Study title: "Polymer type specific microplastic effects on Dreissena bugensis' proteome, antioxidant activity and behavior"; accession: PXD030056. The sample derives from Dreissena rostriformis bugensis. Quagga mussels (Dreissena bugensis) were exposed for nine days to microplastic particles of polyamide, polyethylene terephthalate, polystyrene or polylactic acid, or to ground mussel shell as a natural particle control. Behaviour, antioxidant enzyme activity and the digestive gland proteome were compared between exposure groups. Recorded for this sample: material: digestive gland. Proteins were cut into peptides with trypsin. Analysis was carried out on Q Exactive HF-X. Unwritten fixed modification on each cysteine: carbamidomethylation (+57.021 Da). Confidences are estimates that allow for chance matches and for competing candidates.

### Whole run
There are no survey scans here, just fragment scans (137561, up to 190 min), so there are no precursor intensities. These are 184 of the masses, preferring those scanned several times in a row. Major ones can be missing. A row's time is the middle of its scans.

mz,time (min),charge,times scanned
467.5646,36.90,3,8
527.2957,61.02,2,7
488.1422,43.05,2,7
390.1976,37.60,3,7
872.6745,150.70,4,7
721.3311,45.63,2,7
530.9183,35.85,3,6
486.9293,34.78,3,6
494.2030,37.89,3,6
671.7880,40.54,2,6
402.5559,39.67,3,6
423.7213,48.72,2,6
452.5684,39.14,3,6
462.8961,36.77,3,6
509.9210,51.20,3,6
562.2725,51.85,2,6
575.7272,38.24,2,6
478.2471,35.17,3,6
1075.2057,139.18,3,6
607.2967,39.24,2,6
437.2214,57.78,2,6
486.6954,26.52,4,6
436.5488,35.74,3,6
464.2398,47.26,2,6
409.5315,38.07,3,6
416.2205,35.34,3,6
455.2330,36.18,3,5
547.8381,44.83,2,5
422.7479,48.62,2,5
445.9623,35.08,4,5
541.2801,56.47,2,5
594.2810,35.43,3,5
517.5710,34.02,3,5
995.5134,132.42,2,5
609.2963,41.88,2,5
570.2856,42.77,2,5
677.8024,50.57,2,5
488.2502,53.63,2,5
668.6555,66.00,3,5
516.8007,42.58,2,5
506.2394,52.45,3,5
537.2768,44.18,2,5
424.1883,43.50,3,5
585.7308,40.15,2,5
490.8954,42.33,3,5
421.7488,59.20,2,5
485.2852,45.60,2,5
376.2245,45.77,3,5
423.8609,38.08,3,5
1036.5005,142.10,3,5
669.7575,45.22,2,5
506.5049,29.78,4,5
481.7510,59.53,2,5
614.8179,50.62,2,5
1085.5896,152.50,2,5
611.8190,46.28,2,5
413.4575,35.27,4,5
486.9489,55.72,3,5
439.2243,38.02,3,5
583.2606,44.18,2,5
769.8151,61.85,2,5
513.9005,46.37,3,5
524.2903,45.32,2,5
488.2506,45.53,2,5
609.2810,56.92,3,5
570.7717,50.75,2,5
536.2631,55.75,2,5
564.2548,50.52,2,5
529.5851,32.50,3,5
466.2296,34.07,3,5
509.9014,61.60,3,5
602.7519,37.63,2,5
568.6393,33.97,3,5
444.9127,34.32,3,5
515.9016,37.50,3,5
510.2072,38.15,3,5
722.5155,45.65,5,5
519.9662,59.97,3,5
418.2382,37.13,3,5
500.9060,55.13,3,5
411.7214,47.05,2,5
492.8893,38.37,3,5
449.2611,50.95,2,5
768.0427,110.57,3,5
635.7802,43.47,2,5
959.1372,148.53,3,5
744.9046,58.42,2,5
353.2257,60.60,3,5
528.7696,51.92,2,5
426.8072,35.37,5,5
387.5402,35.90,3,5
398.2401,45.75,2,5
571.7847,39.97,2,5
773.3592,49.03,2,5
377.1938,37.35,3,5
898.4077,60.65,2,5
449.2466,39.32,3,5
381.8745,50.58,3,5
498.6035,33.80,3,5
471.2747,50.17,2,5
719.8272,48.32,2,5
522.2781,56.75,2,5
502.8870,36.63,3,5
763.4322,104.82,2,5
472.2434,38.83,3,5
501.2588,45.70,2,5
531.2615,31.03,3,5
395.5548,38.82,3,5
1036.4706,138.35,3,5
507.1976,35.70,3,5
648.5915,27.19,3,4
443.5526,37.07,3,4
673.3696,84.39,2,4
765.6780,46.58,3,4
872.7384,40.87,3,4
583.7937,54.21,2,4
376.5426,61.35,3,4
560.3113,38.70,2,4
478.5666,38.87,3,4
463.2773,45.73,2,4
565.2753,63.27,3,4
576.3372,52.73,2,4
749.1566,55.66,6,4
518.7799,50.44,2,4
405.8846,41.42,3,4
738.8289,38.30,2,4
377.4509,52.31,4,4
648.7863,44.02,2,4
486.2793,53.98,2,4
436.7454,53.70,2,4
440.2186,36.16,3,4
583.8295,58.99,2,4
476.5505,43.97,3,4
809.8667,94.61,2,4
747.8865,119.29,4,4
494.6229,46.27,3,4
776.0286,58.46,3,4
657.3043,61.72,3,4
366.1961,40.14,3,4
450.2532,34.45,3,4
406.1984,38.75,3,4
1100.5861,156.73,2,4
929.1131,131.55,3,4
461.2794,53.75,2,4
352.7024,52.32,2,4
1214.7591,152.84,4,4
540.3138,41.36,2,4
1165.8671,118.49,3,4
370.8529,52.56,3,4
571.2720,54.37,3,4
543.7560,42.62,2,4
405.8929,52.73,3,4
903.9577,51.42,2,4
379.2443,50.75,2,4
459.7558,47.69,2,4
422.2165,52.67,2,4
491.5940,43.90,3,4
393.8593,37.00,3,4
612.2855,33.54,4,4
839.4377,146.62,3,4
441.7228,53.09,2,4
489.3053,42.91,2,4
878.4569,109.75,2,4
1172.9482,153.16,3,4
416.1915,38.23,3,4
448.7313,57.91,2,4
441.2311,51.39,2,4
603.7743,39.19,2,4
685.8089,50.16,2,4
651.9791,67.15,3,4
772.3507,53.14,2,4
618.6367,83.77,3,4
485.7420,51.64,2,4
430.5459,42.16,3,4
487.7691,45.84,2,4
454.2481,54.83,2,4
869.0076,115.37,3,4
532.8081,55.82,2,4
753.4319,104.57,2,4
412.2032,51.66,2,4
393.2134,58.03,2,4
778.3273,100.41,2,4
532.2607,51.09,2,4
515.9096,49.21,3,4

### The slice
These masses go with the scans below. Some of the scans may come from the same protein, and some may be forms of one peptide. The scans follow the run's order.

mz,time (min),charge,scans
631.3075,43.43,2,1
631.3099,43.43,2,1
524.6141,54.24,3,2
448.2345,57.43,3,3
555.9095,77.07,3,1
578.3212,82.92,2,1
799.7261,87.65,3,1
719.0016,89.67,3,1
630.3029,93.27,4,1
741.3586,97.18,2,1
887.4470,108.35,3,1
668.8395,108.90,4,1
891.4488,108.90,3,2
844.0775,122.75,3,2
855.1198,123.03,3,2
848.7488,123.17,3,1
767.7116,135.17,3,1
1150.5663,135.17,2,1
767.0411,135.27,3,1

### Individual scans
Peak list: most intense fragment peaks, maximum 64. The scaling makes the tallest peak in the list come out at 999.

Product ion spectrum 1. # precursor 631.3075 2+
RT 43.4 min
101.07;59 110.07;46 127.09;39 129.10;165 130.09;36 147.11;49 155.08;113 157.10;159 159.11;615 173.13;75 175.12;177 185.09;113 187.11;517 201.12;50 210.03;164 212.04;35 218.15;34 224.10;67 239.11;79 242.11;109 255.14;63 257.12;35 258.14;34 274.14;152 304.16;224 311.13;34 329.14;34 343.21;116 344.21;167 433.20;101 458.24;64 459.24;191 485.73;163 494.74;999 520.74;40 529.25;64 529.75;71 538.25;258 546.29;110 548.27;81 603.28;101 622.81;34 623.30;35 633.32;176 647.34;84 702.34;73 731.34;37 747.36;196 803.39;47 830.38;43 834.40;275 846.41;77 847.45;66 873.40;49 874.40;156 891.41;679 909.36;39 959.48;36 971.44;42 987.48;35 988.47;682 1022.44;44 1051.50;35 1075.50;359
Rank 1: SVSPGSNSLEER
Estimated confidence: firm
Protein: Coatomer subunit alpha (DPMN_160863, A0A9D4ENX9, Dreissena polymorpha)
Peak annotations:
int. PG-CO 127.09
int. PG 155.08
int. SP-CO 157.10
a2 159.11
int. SL-CO 173.13
y1 175.12
int. SP 185.09
b2 187.11
int. SL 201.12
int. SPG-H2O 224.10
int. SPG 242.11
b3 274.14
y2 304.16
int. SPGS 329.14
y3 433.20
y9-H2O^2+ 485.73
y9^2+ 494.74
y10^2+ 538.25
y4 546.29
y5 633.32
y6 747.36
y7 834.40
y8-H2O 873.40
y8 891.41
y9-NH3 971.44
y9 988.47
y10 1075.50

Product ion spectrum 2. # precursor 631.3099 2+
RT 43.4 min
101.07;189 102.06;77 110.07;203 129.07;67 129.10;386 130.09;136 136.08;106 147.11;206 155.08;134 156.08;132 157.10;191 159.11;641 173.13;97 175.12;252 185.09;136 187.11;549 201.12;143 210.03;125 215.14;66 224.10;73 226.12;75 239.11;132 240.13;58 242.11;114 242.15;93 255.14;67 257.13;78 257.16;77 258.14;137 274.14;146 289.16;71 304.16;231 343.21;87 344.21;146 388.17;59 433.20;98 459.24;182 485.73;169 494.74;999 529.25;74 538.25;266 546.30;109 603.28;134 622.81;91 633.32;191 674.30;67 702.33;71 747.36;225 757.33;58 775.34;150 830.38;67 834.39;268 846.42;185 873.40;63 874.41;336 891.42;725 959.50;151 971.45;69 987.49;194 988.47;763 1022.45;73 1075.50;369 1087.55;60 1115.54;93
The same precursor as scan 1 and at about the same time. Recurring here: scan 1's y5, y6, y7, y8, y9, y9^2+, y10 and y10^2+.
Rank 1: SVSPGSNSLEER
Estimated confidence: good
Protein: Coatomer subunit alpha (DPMN_160863, A0A9D4ENX9, Dreissena polymorpha)
Peak annotations:
imm. E 102.06
int. PG 155.08
int. SP-CO 157.10
a2 159.11
int. SL-CO 173.13
y1 175.12
int. SP 185.09
b2 187.11
int. SL 201.12
int. SPG-H2O 224.10
int. SPG 242.11
b3 274.14
y2 304.16
y3 433.20
y9-H2O^2+ 485.73
y9^2+ 494.74
y10-H2O^2+ 529.25
y10^2+ 538.25
y5 633.32
y6 747.36
y7 834.39
y8-H2O 873.40
y8 891.42
y9-NH3 971.45
y9 988.47
y10 1075.50

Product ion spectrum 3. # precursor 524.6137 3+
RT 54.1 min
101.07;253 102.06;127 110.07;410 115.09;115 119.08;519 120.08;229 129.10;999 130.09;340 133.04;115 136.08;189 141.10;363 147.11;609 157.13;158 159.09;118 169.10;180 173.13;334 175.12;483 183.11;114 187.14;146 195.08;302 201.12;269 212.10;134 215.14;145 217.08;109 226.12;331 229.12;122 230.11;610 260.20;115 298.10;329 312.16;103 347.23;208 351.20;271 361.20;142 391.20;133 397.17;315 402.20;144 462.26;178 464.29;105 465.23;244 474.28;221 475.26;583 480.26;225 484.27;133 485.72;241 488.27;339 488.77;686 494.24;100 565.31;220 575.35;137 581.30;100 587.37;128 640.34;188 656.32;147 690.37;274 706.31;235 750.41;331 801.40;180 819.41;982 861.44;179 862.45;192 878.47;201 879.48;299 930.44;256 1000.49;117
Rank 1: KLESLCSIHENIK at M+1
Estimated confidence: tentative
Protein: Coatomer subunit alpha (DPMN_160863, A0A9D4ENX9, Dreissena polymorpha), if the peptide is right
Peak annotations:
imm. E 102.06
imm. H 110.07
y1-H2O 129.10
y1-NH3 130.09
imm. C(cam) 133.04
y1 147.11
y2 260.20
y5-NH3^2+ 312.16
y5 640.34
b11^2+ 656.32
y8 1000.49

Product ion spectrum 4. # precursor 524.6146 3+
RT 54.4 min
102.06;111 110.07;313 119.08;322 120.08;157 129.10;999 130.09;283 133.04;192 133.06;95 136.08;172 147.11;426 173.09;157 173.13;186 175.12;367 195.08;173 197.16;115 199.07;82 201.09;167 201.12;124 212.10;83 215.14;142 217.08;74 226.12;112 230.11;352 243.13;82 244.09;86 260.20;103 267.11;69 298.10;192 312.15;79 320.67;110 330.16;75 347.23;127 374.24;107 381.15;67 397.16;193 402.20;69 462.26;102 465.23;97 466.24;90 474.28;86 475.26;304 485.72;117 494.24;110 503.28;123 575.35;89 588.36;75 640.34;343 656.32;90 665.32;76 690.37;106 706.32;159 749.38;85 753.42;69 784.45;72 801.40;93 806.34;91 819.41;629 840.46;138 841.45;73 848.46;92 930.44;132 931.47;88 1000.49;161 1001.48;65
Rank 1: KLESLCSIHENIK at M+1
Estimated confidence: firm
Protein: Coatomer subunit alpha (DPMN_160863, A0A9D4ENX9, Dreissena polymorpha)
Peak annotations:
imm. E 102.06
imm. H 110.07
y1-H2O 129.10
y1-NH3 130.09
imm. C(cam) 133.04
y1 147.11
y2 260.20
int. LES-H2O 312.15
y5^2+ 320.67
int. LES 330.16
y3 374.24
int. HEN 381.15
b8^2+ 466.24
int. IHEN 494.24
y4 503.28
y5 640.34
b11^2+ 656.32
y11^2+ 665.32
y6 753.42
y7 840.46
y8 1000.49

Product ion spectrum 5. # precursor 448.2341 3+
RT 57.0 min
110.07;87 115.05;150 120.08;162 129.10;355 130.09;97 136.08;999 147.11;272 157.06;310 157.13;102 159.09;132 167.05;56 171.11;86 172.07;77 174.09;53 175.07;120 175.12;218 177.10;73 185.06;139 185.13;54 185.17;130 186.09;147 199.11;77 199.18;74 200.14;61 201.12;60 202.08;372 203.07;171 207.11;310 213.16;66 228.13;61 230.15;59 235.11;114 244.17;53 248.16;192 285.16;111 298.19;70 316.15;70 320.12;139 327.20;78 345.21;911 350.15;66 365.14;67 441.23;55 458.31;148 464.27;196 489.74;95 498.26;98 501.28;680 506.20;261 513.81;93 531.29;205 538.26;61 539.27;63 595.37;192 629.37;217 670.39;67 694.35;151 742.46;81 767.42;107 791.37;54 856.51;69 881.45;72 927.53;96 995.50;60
Rank 1: YALNNGDHGIIR
Estimated confidence: firm
Protein: Coatomer subunit alpha (DPMN_160863, A0A9D4ENX9, Dreissena polymorpha)
Peak annotations:
imm. H 110.07
imm. Y 136.08
y1 175.12
a2 207.11
b2 235.11
y5^2+ 298.19
y8^2+ 441.23
y4 458.31
y9-NH3^2+ 489.74
y9^2+ 498.26
y5 595.37
y7 767.42
y8 881.45
y9 995.50
Probably co-isolated: SNYWPTK (2+), giving y1 147.11, b2 202.08, y2 248.16, y3 345.21, b3 365.14, y4 531.29, y5 694.35

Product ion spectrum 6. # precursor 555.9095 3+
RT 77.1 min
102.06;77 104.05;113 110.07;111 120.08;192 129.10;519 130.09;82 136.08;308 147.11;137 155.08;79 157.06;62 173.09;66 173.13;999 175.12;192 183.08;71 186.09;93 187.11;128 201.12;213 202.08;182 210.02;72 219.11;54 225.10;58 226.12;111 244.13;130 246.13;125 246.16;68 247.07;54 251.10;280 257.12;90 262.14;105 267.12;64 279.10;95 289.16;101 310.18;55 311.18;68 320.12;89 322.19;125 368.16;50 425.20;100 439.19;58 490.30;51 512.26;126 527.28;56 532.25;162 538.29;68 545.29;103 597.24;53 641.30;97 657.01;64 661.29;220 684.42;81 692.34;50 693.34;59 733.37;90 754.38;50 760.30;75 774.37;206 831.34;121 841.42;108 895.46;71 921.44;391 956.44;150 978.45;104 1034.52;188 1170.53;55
Rank 1: SNYMDVDSLEHEAR
Estimated confidence: firm
Protein: Phosphonoacetaldehyde hydrolase (DPMN_185244, A0A9D4I862, Dreissena polymorpha)
Peak annotations:
imm. E 102.06
imm. M 104.05
imm. H 110.07
imm. Y 136.08
y1 175.12
b2 202.08
y2 246.16
y4 512.26
y5 641.30
y6 754.38
y7 841.42
y8 956.44
y10 1170.53

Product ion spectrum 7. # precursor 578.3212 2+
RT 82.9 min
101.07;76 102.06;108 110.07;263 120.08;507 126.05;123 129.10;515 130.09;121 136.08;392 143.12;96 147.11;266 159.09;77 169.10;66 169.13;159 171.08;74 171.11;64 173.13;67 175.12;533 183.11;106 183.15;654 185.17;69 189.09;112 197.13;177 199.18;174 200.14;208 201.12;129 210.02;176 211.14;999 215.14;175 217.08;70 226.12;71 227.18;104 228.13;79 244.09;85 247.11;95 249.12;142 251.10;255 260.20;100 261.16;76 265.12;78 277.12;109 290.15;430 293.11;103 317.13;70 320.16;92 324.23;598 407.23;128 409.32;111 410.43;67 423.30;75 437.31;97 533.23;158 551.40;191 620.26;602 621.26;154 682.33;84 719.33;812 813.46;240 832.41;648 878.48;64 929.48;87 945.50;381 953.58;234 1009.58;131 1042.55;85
Rank 1: LPLIVSGADDR
Estimated confidence: firm
Protein: Coatomer subunit alpha (DPMN_160863, A0A9D4ENX9, Dreissena polymorpha)
Peak annotations:
y1 175.12
a2 183.15
int. LI-CO 199.18
b2 211.14
int. LI 227.18
int. GAD 244.09
y2 290.15
b3 324.23
a4 409.32
int. PLIV 423.30
b4 437.31
y5 533.23
y6 620.26
y7 719.33
y8 832.41
y9 945.50
y10 1042.55

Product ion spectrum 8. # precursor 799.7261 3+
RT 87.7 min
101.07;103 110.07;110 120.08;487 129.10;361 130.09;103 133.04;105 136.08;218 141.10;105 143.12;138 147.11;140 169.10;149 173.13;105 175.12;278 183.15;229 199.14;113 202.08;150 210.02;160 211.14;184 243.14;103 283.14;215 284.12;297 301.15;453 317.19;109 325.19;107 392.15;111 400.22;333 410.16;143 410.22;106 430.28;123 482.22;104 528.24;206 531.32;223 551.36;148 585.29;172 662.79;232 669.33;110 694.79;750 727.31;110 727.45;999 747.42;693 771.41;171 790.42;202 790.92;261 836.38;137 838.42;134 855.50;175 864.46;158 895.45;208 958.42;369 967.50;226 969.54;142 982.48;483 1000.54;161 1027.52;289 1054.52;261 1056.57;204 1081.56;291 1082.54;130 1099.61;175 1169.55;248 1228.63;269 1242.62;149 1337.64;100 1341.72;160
Rank 1: GICFHSQQPLFVSGGDDYKIK at M+1
Estimated confidence: good
Protein: Coatomer subunit alpha (DPMN_160863, A0A9D4ENX9, Dreissena polymorpha)
Peak annotations:
imm. Q 101.07
imm. H 110.07
imm. F 120.08
y1-H2O 129.10
y1-NH3 130.09
imm. C(cam) 133.04
imm. Y 136.08
a2 143.12
y1 147.11
int. SGG 202.08
int. VSGG 301.15
y5-NH3^2+ 325.19
b9^2+ 528.24
y4 551.36
y7 838.42
y8 895.45
b8 958.42
y9 982.48
y10 1081.56
y11 1228.63
y12 1341.72

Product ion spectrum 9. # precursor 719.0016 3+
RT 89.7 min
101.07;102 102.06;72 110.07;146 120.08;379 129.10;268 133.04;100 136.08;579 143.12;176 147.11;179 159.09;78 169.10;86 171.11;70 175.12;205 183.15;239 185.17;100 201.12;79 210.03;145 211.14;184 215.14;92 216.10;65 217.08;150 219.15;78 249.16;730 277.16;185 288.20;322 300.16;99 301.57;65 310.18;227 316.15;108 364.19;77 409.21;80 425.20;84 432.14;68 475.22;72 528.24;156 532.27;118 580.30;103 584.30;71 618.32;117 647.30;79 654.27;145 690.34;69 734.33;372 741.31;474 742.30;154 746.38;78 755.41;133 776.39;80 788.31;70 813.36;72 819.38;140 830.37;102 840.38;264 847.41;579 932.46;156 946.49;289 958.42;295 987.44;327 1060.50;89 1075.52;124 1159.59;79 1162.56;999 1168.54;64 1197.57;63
Rank 1: GICFHSQQPLFVSGGDDYK
Estimated confidence: firm
Protein: Coatomer subunit alpha (DPMN_160863, A0A9D4ENX9, Dreissena polymorpha)
Peak annotations:
imm. Q 101.07
imm. H 110.07
imm. F 120.08
y1-H2O 129.10
imm. C(cam) 133.04
imm. Y 136.08
a2 143.12
y1 147.11
b2 171.11
y2 310.18
y3 425.20
b9^2+ 528.24
y6 654.27
y7 741.31
b7 830.37
y8 840.38
b8 958.42
y9 987.44
b10 1168.54
y11 1197.57
Probably co-isolated: YISEVLSDEDIR (2+), giving y1 175.12, b2 277.16, y2 288.20, b3 364.19, y4 532.27, y5 647.30, y6 734.33, y7 847.41, y8 946.49, y9 1075.52, y10 1162.56

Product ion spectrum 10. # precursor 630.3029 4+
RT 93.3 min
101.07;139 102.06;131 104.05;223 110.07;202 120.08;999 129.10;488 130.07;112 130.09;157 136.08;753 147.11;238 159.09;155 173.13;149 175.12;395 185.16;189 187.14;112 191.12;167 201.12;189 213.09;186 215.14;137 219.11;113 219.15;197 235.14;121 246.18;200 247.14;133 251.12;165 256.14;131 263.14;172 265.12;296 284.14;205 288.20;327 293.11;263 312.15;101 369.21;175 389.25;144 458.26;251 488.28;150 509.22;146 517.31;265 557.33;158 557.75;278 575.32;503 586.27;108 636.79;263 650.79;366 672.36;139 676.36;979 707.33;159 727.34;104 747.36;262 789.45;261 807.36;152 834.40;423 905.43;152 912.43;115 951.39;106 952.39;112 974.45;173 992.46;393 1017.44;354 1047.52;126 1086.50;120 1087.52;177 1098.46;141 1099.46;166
Rank 1: TTTFHHEYPWILSASDDQTIR
Estimated confidence: firm
Protein: Coatomer subunit alpha (DPMN_160863, A0A9D4ENX9, Dreissena polymorpha)
Peak annotations:
imm. Q 101.07
imm. E 102.06
imm. H 110.07
imm. F 120.08
imm. Y 136.08
imm. W 159.09
y1 175.12
y2 288.20
y3 389.25
b8^2+ 509.22
y4 517.31
b9^2+ 557.75
b10^2+ 650.79
b11^2+ 707.33
y6 747.36
y7 834.40
y8 905.43
y9-H2O 974.45
y9 992.46
b8 1017.44

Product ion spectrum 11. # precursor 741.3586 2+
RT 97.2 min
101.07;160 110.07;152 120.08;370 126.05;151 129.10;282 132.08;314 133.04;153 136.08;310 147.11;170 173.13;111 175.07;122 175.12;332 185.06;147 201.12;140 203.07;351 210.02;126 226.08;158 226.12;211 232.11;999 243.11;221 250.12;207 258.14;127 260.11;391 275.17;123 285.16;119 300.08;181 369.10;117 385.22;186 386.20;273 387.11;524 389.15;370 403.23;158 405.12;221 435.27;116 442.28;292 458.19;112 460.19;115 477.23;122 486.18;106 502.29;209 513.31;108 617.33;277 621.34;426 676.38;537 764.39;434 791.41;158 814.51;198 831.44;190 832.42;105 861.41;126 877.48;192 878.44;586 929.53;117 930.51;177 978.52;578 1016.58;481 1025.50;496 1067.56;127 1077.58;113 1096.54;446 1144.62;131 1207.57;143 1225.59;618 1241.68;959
Rank 1: DSDSVTLFDVQQK
Estimated confidence: firm
Protein: Coatomer subunit alpha (DPMN_160863, A0A9D4ENX9, Dreissena polymorpha)
Peak annotations:
imm. Q 101.07
imm. F 120.08
y1-H2O 129.10
y1 147.11
a2 175.07
b2-H2O 185.06
b2 203.07
y2-NH3 258.14
y2 275.17
b3-H2O 300.08
y3-H2O 385.22
y3-NH3 386.20
b4-H2O 387.11
y3 403.23
b4 405.12
int. TLFD 477.23
b5-H2O 486.18
y4 502.29
y5 617.33
y6 764.39
y7 877.48
y8 978.52
y9 1077.58

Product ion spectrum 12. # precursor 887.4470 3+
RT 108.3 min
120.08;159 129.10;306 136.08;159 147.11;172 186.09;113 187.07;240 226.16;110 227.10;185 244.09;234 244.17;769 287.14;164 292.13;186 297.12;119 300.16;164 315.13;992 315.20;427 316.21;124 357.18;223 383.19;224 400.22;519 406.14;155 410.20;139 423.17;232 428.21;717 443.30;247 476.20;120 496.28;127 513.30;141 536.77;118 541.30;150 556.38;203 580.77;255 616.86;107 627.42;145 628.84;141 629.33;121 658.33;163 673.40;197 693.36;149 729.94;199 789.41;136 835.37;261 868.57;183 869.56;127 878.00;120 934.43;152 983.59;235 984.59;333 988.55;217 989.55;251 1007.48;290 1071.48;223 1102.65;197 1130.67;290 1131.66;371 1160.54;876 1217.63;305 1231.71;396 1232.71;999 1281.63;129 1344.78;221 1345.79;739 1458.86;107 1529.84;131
Rank 1: KTGAHYVIDSIAELPEVCADINSR at M+2
Estimated confidence: good
Protein: Phosphonoacetaldehyde hydrolase (DPMN_185244, A0A9D4I862, Dreissena polymorpha)
Peak annotations:
imm. Y 136.08
b10^2+ 536.77
y10^2+ 580.77
b12^2+ 628.84
b6 658.33
b13^2+ 693.36
b15-H2O^2+ 789.41
y7 835.37
y8 934.43
y10 1160.54

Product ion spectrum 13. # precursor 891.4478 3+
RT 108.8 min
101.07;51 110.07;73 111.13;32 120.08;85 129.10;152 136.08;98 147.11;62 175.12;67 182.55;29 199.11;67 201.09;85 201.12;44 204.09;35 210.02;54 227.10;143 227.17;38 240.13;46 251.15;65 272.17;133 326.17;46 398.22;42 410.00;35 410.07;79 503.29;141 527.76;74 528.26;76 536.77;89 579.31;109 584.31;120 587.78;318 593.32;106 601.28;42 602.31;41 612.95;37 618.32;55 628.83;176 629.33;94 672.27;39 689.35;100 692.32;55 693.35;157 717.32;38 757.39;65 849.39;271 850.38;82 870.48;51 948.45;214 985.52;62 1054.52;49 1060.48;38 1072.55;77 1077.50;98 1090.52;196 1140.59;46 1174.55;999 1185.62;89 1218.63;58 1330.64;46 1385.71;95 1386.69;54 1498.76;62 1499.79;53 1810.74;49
Rank 1: KTGAHYVIDSIAELPEVCAD[Methyl]INSR
Estimated confidence: tentative
Also possible: KTGAHYVIDSIAELPEVCADINSR[Methyl] - speculative
Localization is not certain.
Protein: Phosphonoacetaldehyde hydrolase (DPMN_185244, A0A9D4I862, Dreissena polymorpha), if the peptide is right
Peak annotations under the best match:
imm. H 110.07
imm. Y 136.08
y1 175.12
int. PE-CO 199.11
int. AE 201.09
int. SI 201.12
int. PE 227.10
int. PEV 326.17
b10-H2O^2+ 527.76
b10-NH3^2+ 528.26
b10^2+ 536.77
b11-H2O^2+ 584.31
y10^2+ 587.78
b11^2+ 593.32
y5-NH3 601.28
y5 618.32
b12^2+ 628.83
y6 689.35
b13^2+ 693.35
b7 757.39
y7 849.39
b8 870.48
y8 948.45
b9 985.52
b10-H2O 1054.52
y9-NH3 1060.48
b10 1072.55
y9 1077.50
y10 1174.55
b11 1185.62
b13 1385.71
b14 1498.76

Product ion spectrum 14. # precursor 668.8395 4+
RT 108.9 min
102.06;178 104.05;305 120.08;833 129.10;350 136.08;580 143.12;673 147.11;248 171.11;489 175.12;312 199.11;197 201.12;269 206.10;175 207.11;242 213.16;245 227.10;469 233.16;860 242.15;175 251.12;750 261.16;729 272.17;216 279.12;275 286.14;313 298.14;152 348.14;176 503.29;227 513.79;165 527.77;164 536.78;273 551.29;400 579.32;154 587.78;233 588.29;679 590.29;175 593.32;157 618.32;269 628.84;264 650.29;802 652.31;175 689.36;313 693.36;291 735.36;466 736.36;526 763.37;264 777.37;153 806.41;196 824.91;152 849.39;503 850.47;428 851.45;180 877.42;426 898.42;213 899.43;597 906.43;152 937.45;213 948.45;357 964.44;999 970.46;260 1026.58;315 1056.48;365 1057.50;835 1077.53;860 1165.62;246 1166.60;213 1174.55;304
Rank 1: KTGAHYVIDSIAELPEVCAD[Methyl]INSR
Estimated confidence: speculative
Protein: Phosphonoacetaldehyde hydrolase (DPMN_185244, A0A9D4I862, Dreissena polymorpha), if the peptide is right
Peak annotations:
imm. E 102.06
imm. Y 136.08
y1 175.12
b10-H2O^2+ 527.77
b10^2+ 536.78
y10^2+ 587.78
b11^2+ 593.32
y5 618.32
b12^2+ 628.84
y6 689.36
b13^2+ 693.36
y13-H2O^2+ 735.36
y7 849.39
y8 948.45
y10 1174.55

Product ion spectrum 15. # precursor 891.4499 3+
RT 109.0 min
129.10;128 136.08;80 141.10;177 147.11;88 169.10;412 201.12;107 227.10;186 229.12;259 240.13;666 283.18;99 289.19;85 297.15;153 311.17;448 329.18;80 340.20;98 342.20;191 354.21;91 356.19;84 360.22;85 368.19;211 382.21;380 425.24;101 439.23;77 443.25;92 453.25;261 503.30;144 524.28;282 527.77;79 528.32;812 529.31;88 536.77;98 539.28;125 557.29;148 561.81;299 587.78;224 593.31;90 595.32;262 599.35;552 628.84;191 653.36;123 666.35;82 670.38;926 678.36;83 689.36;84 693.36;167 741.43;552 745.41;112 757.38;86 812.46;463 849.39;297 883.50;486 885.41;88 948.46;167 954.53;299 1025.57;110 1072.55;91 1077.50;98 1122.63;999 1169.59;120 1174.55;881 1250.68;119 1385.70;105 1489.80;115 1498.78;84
Rank 1: KTGAHYVIDSIAELPEVCADINSR[Methyl]
Estimated confidence: speculative
Also possible: KTGAHYVIDSIAELPEVCAD[Methyl]INSR - speculative
Localization is not certain.
Protein: Phosphonoacetaldehyde hydrolase (DPMN_185244, A0A9D4I862, Dreissena polymorpha), if the peptide is right
Peak annotations under the best match:
imm. Y 136.08
b4-H2O 340.20
y4 503.30
b10-H2O^2+ 527.77
b10^2+ 536.77
y10^2+ 587.78
b11^2+ 593.31
b12^2+ 628.84
y6 689.36
b13^2+ 693.36
y7 849.39
y8 948.46
b10 1072.55
y9 1077.50
y10 1174.55
b13 1385.70
b14 1498.78

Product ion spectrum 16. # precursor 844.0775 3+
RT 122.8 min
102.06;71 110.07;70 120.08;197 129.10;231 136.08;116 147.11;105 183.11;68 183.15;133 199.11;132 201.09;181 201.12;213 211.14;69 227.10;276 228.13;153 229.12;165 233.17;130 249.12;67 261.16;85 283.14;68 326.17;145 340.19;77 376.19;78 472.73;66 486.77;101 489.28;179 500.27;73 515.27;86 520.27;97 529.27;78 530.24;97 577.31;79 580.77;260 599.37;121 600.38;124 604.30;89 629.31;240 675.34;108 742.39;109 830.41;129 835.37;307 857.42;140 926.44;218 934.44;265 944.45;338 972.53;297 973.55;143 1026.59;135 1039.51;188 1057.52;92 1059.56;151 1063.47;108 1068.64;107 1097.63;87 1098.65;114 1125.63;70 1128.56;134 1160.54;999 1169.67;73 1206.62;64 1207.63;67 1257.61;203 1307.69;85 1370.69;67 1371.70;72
Rank 1: TGAHYVIDSIAELPEVCADINSR
Estimated confidence: firm
Protein: Phosphonoacetaldehyde hydrolase (DPMN_185244, A0A9D4I862, Dreissena polymorpha)
Peak annotations:
imm. E 102.06
imm. H 110.07
imm. Y 136.08
int. SI-H2O 183.11
int. LP-CO 183.15
int. PE-CO 199.11
int. AE 201.09
int. SI 201.12
int. LP 211.14
int. PE 227.10
int. IN 228.13
int. ID 229.12
int. PEV 326.17
int. ELP 340.19
y3 376.19
b9^2+ 472.73
y4 489.28
b10-H2O^2+ 520.27
b10^2+ 529.27
b5 530.24
y10^2+ 580.77
y5 604.30
b6 629.31
y6 675.34
b7 742.39
y7 835.37
b8 857.42
b9-H2O 926.44
y8 934.44
b9 944.45
b10-H2O 1039.51
b10 1057.52
y9 1063.47
b11 1128.56
y10 1160.54
b12 1257.61
b13 1370.69
b13 isotope 1371.70

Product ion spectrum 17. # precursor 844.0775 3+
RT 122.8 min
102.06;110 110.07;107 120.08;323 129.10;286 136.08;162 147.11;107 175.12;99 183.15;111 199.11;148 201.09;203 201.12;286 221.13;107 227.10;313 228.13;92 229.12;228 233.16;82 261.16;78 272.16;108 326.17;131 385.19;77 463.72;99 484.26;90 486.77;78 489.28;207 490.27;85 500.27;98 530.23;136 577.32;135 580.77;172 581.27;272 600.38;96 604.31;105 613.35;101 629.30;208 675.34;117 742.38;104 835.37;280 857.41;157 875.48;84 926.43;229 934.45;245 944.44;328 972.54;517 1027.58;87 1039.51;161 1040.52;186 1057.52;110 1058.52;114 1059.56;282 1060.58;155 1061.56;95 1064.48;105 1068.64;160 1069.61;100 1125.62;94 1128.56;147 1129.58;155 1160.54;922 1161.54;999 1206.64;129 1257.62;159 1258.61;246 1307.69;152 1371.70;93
Same precursor as scan 16 and at about the same time. Shared peaks include that scan's b12, y4, y5, y6, y7, y8, y10 and y10^2+.
Rank 1: TGAHYVIDSIAELPEVCADINSR
Estimated confidence: firm
Protein: Phosphonoacetaldehyde hydrolase (DPMN_185244, A0A9D4I862, Dreissena polymorpha)
Peak annotations:
imm. E 102.06
imm. H 110.07
imm. Y 136.08
y1 175.12
int. SIA 272.16
int. PEV 326.17
b9-H2O^2+ 463.72
y4 489.28
b5 530.23
y10^2+ 580.77
y5 604.31
b6 629.30
y6 675.34
b7 742.38
y7 835.37
b8 857.41
b9-H2O 926.43
y8 934.45
b9 944.44
b10-H2O 1039.51
b10-H2O isotope 1040.52
b10 1057.52
b10 isotope 1058.52
b11 1128.56
y10 1160.54
y10 isotope 1161.54
b12 1257.62
b12 isotope 1258.61

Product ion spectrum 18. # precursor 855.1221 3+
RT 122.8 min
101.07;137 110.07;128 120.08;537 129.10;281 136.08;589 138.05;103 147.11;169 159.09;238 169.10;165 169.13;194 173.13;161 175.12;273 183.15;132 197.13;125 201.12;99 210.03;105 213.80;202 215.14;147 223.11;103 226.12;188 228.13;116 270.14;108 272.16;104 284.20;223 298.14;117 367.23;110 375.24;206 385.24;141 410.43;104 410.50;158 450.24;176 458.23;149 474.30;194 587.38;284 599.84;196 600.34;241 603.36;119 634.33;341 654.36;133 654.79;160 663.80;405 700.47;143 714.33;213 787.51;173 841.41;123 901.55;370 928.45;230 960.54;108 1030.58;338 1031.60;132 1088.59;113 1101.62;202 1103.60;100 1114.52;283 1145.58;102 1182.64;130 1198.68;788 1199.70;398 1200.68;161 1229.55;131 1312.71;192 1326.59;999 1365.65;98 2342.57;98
Rank 1: GGNKTPVFSLSYNPAENSILVVTR
Estimated confidence: firm
Protein: Coatomer subunit alpha (DPMN_160863, A0A9D4ENX9, Dreissena polymorpha)
Peak annotations:
imm. F 120.08
imm. Y 136.08
y1 175.12
int. PAE 298.14
y3 375.24
y7-H2O^2+ 385.24
b5 458.23
y4 474.30
y5 587.38
y11^2+ 599.84
y11^2+ isotope 600.34
b7 654.36
y6 700.47
y7 787.51
y8 901.55
y9 1030.58
b11 1088.59
y10 1101.62
y11 1198.68
y12 1312.71
Probably co-isolated: LGLTPDGESYLDQFR (2+), giving b3 284.20, y3 450.24, y7 928.45, y9 1114.52, y10 1229.55, y11 1326.59

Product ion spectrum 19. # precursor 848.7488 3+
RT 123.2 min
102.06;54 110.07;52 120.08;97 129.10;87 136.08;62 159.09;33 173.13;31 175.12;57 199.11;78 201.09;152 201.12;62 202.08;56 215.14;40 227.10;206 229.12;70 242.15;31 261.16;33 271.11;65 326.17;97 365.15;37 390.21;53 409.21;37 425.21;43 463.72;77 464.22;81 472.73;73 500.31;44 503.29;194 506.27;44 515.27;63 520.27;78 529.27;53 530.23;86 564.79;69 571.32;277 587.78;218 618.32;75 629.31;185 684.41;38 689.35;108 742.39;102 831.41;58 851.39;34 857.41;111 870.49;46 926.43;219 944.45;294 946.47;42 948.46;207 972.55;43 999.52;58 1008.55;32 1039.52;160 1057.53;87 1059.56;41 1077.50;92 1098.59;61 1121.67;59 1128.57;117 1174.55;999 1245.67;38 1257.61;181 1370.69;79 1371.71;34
Compared with scan 16, the neutral mass is about 14.01 Da heavier. The peaks in common include that scan's b8, b9, b9^2+, b10, b10^2+, b11, b12 and b13. Shifted by that mass: scan 16's y3 to 390.21, y4 to 503.29, y5 to 618.32, y6 to 689.35, y8 to 948.46.
Rank 1: TGAHYVIDSIAELPEVCADINSR[Methyl]
Estimated confidence: tentative
Also possible: TGAHYVIDSIAELPEVCAD[Methyl]INSR - speculative
Localization is not certain.
Protein: Phosphonoacetaldehyde hydrolase (DPMN_185244, A0A9D4I862, Dreissena polymorpha), if the peptide is right
Peak annotations under the best match:
imm. E 102.06
imm. H 110.07
imm. Y 136.08
int. SI-CO 173.13
int. PE-CO 199.11
int. AE 201.09
int. SI 201.12
int. NS 202.08
int. PE 227.10
int. ID 229.12
y3 390.21
b9-H2O^2+ 463.72
b9-H2O^2+ isotope 464.22
b9^2+ 472.73
y4 503.29
b10-H2O^2+ 520.27
b10^2+ 529.27
b5 530.23
b11^2+ 564.79
y10^2+ 587.78
y5 618.32
b6 629.31
y6 689.35
b7 742.39
b8 857.41
b9-H2O 926.43
b9 944.45
y8 948.46
b10-H2O 1039.52
b10 1057.53
y9 1077.50
b11 1128.57
y10 1174.55
b12 1257.61
b13 1370.69

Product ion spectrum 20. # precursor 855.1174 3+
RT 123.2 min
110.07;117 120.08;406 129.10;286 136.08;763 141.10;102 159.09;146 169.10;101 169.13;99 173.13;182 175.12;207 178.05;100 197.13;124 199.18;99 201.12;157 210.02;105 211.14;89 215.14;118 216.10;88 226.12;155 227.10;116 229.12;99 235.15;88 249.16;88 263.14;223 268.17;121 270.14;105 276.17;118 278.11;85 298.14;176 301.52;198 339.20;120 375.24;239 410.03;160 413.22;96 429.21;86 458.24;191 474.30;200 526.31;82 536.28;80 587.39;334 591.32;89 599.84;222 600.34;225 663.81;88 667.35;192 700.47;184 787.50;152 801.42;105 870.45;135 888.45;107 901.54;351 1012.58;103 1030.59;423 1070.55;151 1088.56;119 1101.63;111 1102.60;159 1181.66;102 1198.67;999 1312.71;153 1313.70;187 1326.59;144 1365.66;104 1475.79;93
Same precursor as scan 18 and at about the same time. The peaks in common include scan 18's y6, y7, y8, y9, y10, y11, y11^2+ and y12.
Rank 1: GGNKTPVFSLSYNPAENSILVVTR
Estimated confidence: firm
Protein: Coatomer subunit alpha (DPMN_160863, A0A9D4ENX9, Dreissena polymorpha)
Peak annotations:
imm. F 120.08
imm. Y 136.08
int. PA-CO 141.10
int. PA 169.10
int. PV-CO 169.13
int. SL-CO 173.13
y1 175.12
int. PV 197.13
int. SL 201.12
y2 276.17
int. YN 278.11
int. PAE 298.14
y3 375.24
b5 458.24
y4 474.30
b11-NH3^2+ 536.28
y5 587.39
y11-NH3^2+ 591.32
y11^2+ 599.84
y11^2+ isotope 600.34
y6 700.47
y7 787.50
b8 801.42
b9-H2O 870.45
b9 888.45
y8 901.54
y9-H2O 1012.58
y9 1030.59
b11-H2O 1070.55
b11 1088.56
y10 1101.63
y11-NH3 1181.66
y11 1198.67
y12 1312.71
b13 1365.66
y13 1475.79

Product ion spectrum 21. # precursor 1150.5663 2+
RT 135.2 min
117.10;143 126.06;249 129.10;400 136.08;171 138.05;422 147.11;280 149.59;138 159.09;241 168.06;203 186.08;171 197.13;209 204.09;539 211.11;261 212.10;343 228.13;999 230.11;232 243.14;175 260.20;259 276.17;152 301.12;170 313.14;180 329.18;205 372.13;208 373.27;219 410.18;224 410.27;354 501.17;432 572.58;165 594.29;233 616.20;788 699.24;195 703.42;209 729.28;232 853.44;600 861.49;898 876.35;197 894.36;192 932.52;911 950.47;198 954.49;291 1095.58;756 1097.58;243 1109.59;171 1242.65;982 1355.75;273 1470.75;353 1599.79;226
Rank 1: VQTPNCEDIFYAGTGCLLLK at M+1
Estimated confidence: firm
Protein: Coatomer subunit alpha (DPMN_160863, A0A9D4ENX9, Dreissena polymorpha)
Peak annotations:
y1-H2O 129.10
imm. Y 136.08
y1 147.11
b2-NH3 211.11
int. PN 212.10
b2 228.13
int. QT 230.11
y2 260.20
b3 329.18
int. PNC 372.13
y3 373.27
int. PNCE 501.17
int. PNCED 616.20
y6 703.42
y8 861.49
y9 932.52
y10 1095.58
y11 1242.65
y12 1355.75
y13 1470.75
y14 1599.79

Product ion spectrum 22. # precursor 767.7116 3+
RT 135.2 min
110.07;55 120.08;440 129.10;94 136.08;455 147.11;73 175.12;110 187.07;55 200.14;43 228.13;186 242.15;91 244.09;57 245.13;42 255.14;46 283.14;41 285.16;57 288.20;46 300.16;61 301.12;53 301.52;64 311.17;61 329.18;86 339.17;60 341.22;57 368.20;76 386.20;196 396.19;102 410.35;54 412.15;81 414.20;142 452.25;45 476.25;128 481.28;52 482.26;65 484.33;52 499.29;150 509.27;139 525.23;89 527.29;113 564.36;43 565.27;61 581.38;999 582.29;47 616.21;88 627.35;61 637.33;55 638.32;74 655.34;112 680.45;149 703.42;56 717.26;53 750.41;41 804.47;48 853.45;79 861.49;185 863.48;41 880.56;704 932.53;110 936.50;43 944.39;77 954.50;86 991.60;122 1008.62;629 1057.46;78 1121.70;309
Rank 1: VQTPNCEDIFYAGTGCLLLK at M+2
Estimated confidence: good
Protein: Coatomer subunit alpha (DPMN_160863, A0A9D4ENX9, Dreissena polymorpha)
Peak annotations:
imm. F 120.08
y1-H2O 129.10
imm. Y 136.08
y1 147.11
a2 200.14
b2 228.13
b3-H2O 311.17
b3 329.18
int. PNCED 616.21
y6 703.42
y7 804.47
y8 861.49
y9 932.53
b8 944.39
b9 1057.46

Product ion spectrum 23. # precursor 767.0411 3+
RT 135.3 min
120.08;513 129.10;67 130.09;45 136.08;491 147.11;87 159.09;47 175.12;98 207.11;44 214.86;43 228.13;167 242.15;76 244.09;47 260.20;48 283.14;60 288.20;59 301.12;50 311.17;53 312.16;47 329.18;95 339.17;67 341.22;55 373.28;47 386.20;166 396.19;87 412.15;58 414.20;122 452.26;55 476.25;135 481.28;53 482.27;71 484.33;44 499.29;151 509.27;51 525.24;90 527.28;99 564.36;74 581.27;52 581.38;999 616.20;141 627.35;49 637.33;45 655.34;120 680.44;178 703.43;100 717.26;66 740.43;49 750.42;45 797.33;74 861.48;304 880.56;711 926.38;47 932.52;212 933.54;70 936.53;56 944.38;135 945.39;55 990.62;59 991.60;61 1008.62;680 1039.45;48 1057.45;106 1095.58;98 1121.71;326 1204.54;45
Rank 1: VQTPNCEDIFYAGTGCLLLK
Estimated confidence: firm
Protein: Coatomer subunit alpha (DPMN_160863, A0A9D4ENX9, Dreissena polymorpha)
Peak annotations:
imm. F 120.08
y1-H2O 129.10
y1-NH3 130.09
imm. Y 136.08
y1 147.11
b2 228.13
y2 260.20
b3-H2O 311.17
b3-NH3 312.16
b3 329.18
y3 373.28
int. PNCED 616.20
y6 703.43
y8 861.48
b8-H2O 926.38
y9 932.52
b8 944.38
b9-H2O 1039.45
b9 1057.45
y10 1095.58
b10 1204.54

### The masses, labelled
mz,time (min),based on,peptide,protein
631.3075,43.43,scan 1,SVSPGSNSLEER,Coatomer subunit alpha (A0A9D4ENX9)
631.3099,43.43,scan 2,SVSPGSNSLEER,Coatomer subunit alpha (A0A9D4ENX9)
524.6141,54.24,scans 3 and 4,KLESLCSIHENIK at M+1,Coatomer subunit alpha (A0A9D4ENX9)
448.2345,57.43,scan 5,YALNNGDHGIIR,Coatomer subunit alpha (A0A9D4ENX9)
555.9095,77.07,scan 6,SNYMDVDSLEHEAR,Phosphonoacetaldehyde hydrolase (A0A9D4I862)
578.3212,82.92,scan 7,LPLIVSGADDR,Coatomer subunit alpha (A0A9D4ENX9)
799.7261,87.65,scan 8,GICFHSQQPLFVSGGDDYKIK at M+1,Coatomer subunit alpha (A0A9D4ENX9)
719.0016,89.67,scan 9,GICFHSQQPLFVSGGDDYK,Coatomer subunit alpha (A0A9D4ENX9)
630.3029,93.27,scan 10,TTTFHHEYPWILSASDDQTIR,Coatomer subunit alpha (A0A9D4ENX9)
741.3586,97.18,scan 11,DSDSVTLFDVQQK,Coatomer subunit alpha (A0A9D4ENX9)
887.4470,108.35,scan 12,KTGAHYVIDSIAELPEVCADINSR at M+2,Phosphonoacetaldehyde hydrolase (A0A9D4I862)
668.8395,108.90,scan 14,KTGAHYVIDSIAELPEVCAD[Methyl]INSR (only a guess),"Phosphonoacetaldehyde hydrolase (A0A9D4I862), if the peptide is right"
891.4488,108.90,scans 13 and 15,KTGAHYVIDSIAELPEVCAD[Methyl]INSR (uncertain),"Phosphonoacetaldehyde hydrolase (A0A9D4I862), if the peptide is right"
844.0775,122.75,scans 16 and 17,TGAHYVIDSIAELPEVCADINSR,Phosphonoacetaldehyde hydrolase (A0A9D4I862)
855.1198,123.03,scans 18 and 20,GGNKTPVFSLSYNPAENSILVVTR,Coatomer subunit alpha (A0A9D4ENX9)
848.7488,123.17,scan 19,TGAHYVIDSIAELPEVCADINSR[Methyl] (uncertain),"Phosphonoacetaldehyde hydrolase (A0A9D4I862), if the peptide is right"
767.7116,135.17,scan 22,VQTPNCEDIFYAGTGCLLLK at M+2,Coatomer subunit alpha (A0A9D4ENX9)
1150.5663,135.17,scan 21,VQTPNCEDIFYAGTGCLLLK at M+1,Coatomer subunit alpha (A0A9D4ENX9)
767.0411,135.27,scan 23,VQTPNCEDIFYAGTGCLLLK,Coatomer subunit alpha (A0A9D4ENX9)

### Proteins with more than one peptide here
- Scans 1, 2, 4, 5, 7, 8, 9, 10, 11, 18, 20, 21, 22 and 23: 10 peptides of Coatomer subunit alpha (DPMN_160863, A0A9D4ENX9, Dreissena polymorpha). These scans cover residues 118-138, 160-180, 233-244, 281-291, 423-446, 513-545, 582-594 and 616-627 of its 1285 residues. Scan 3 may belong here too.
- Scans 6, 12, 16 and 17: 3 peptides of Phosphonoacetaldehyde hydrolase (DPMN_185244, A0A9D4I862, Dreissena polymorpha). These scans cover residues 219-232 and 251-274 of its 281 residues. Scans 13, 14, 15 and 19 may belong here too.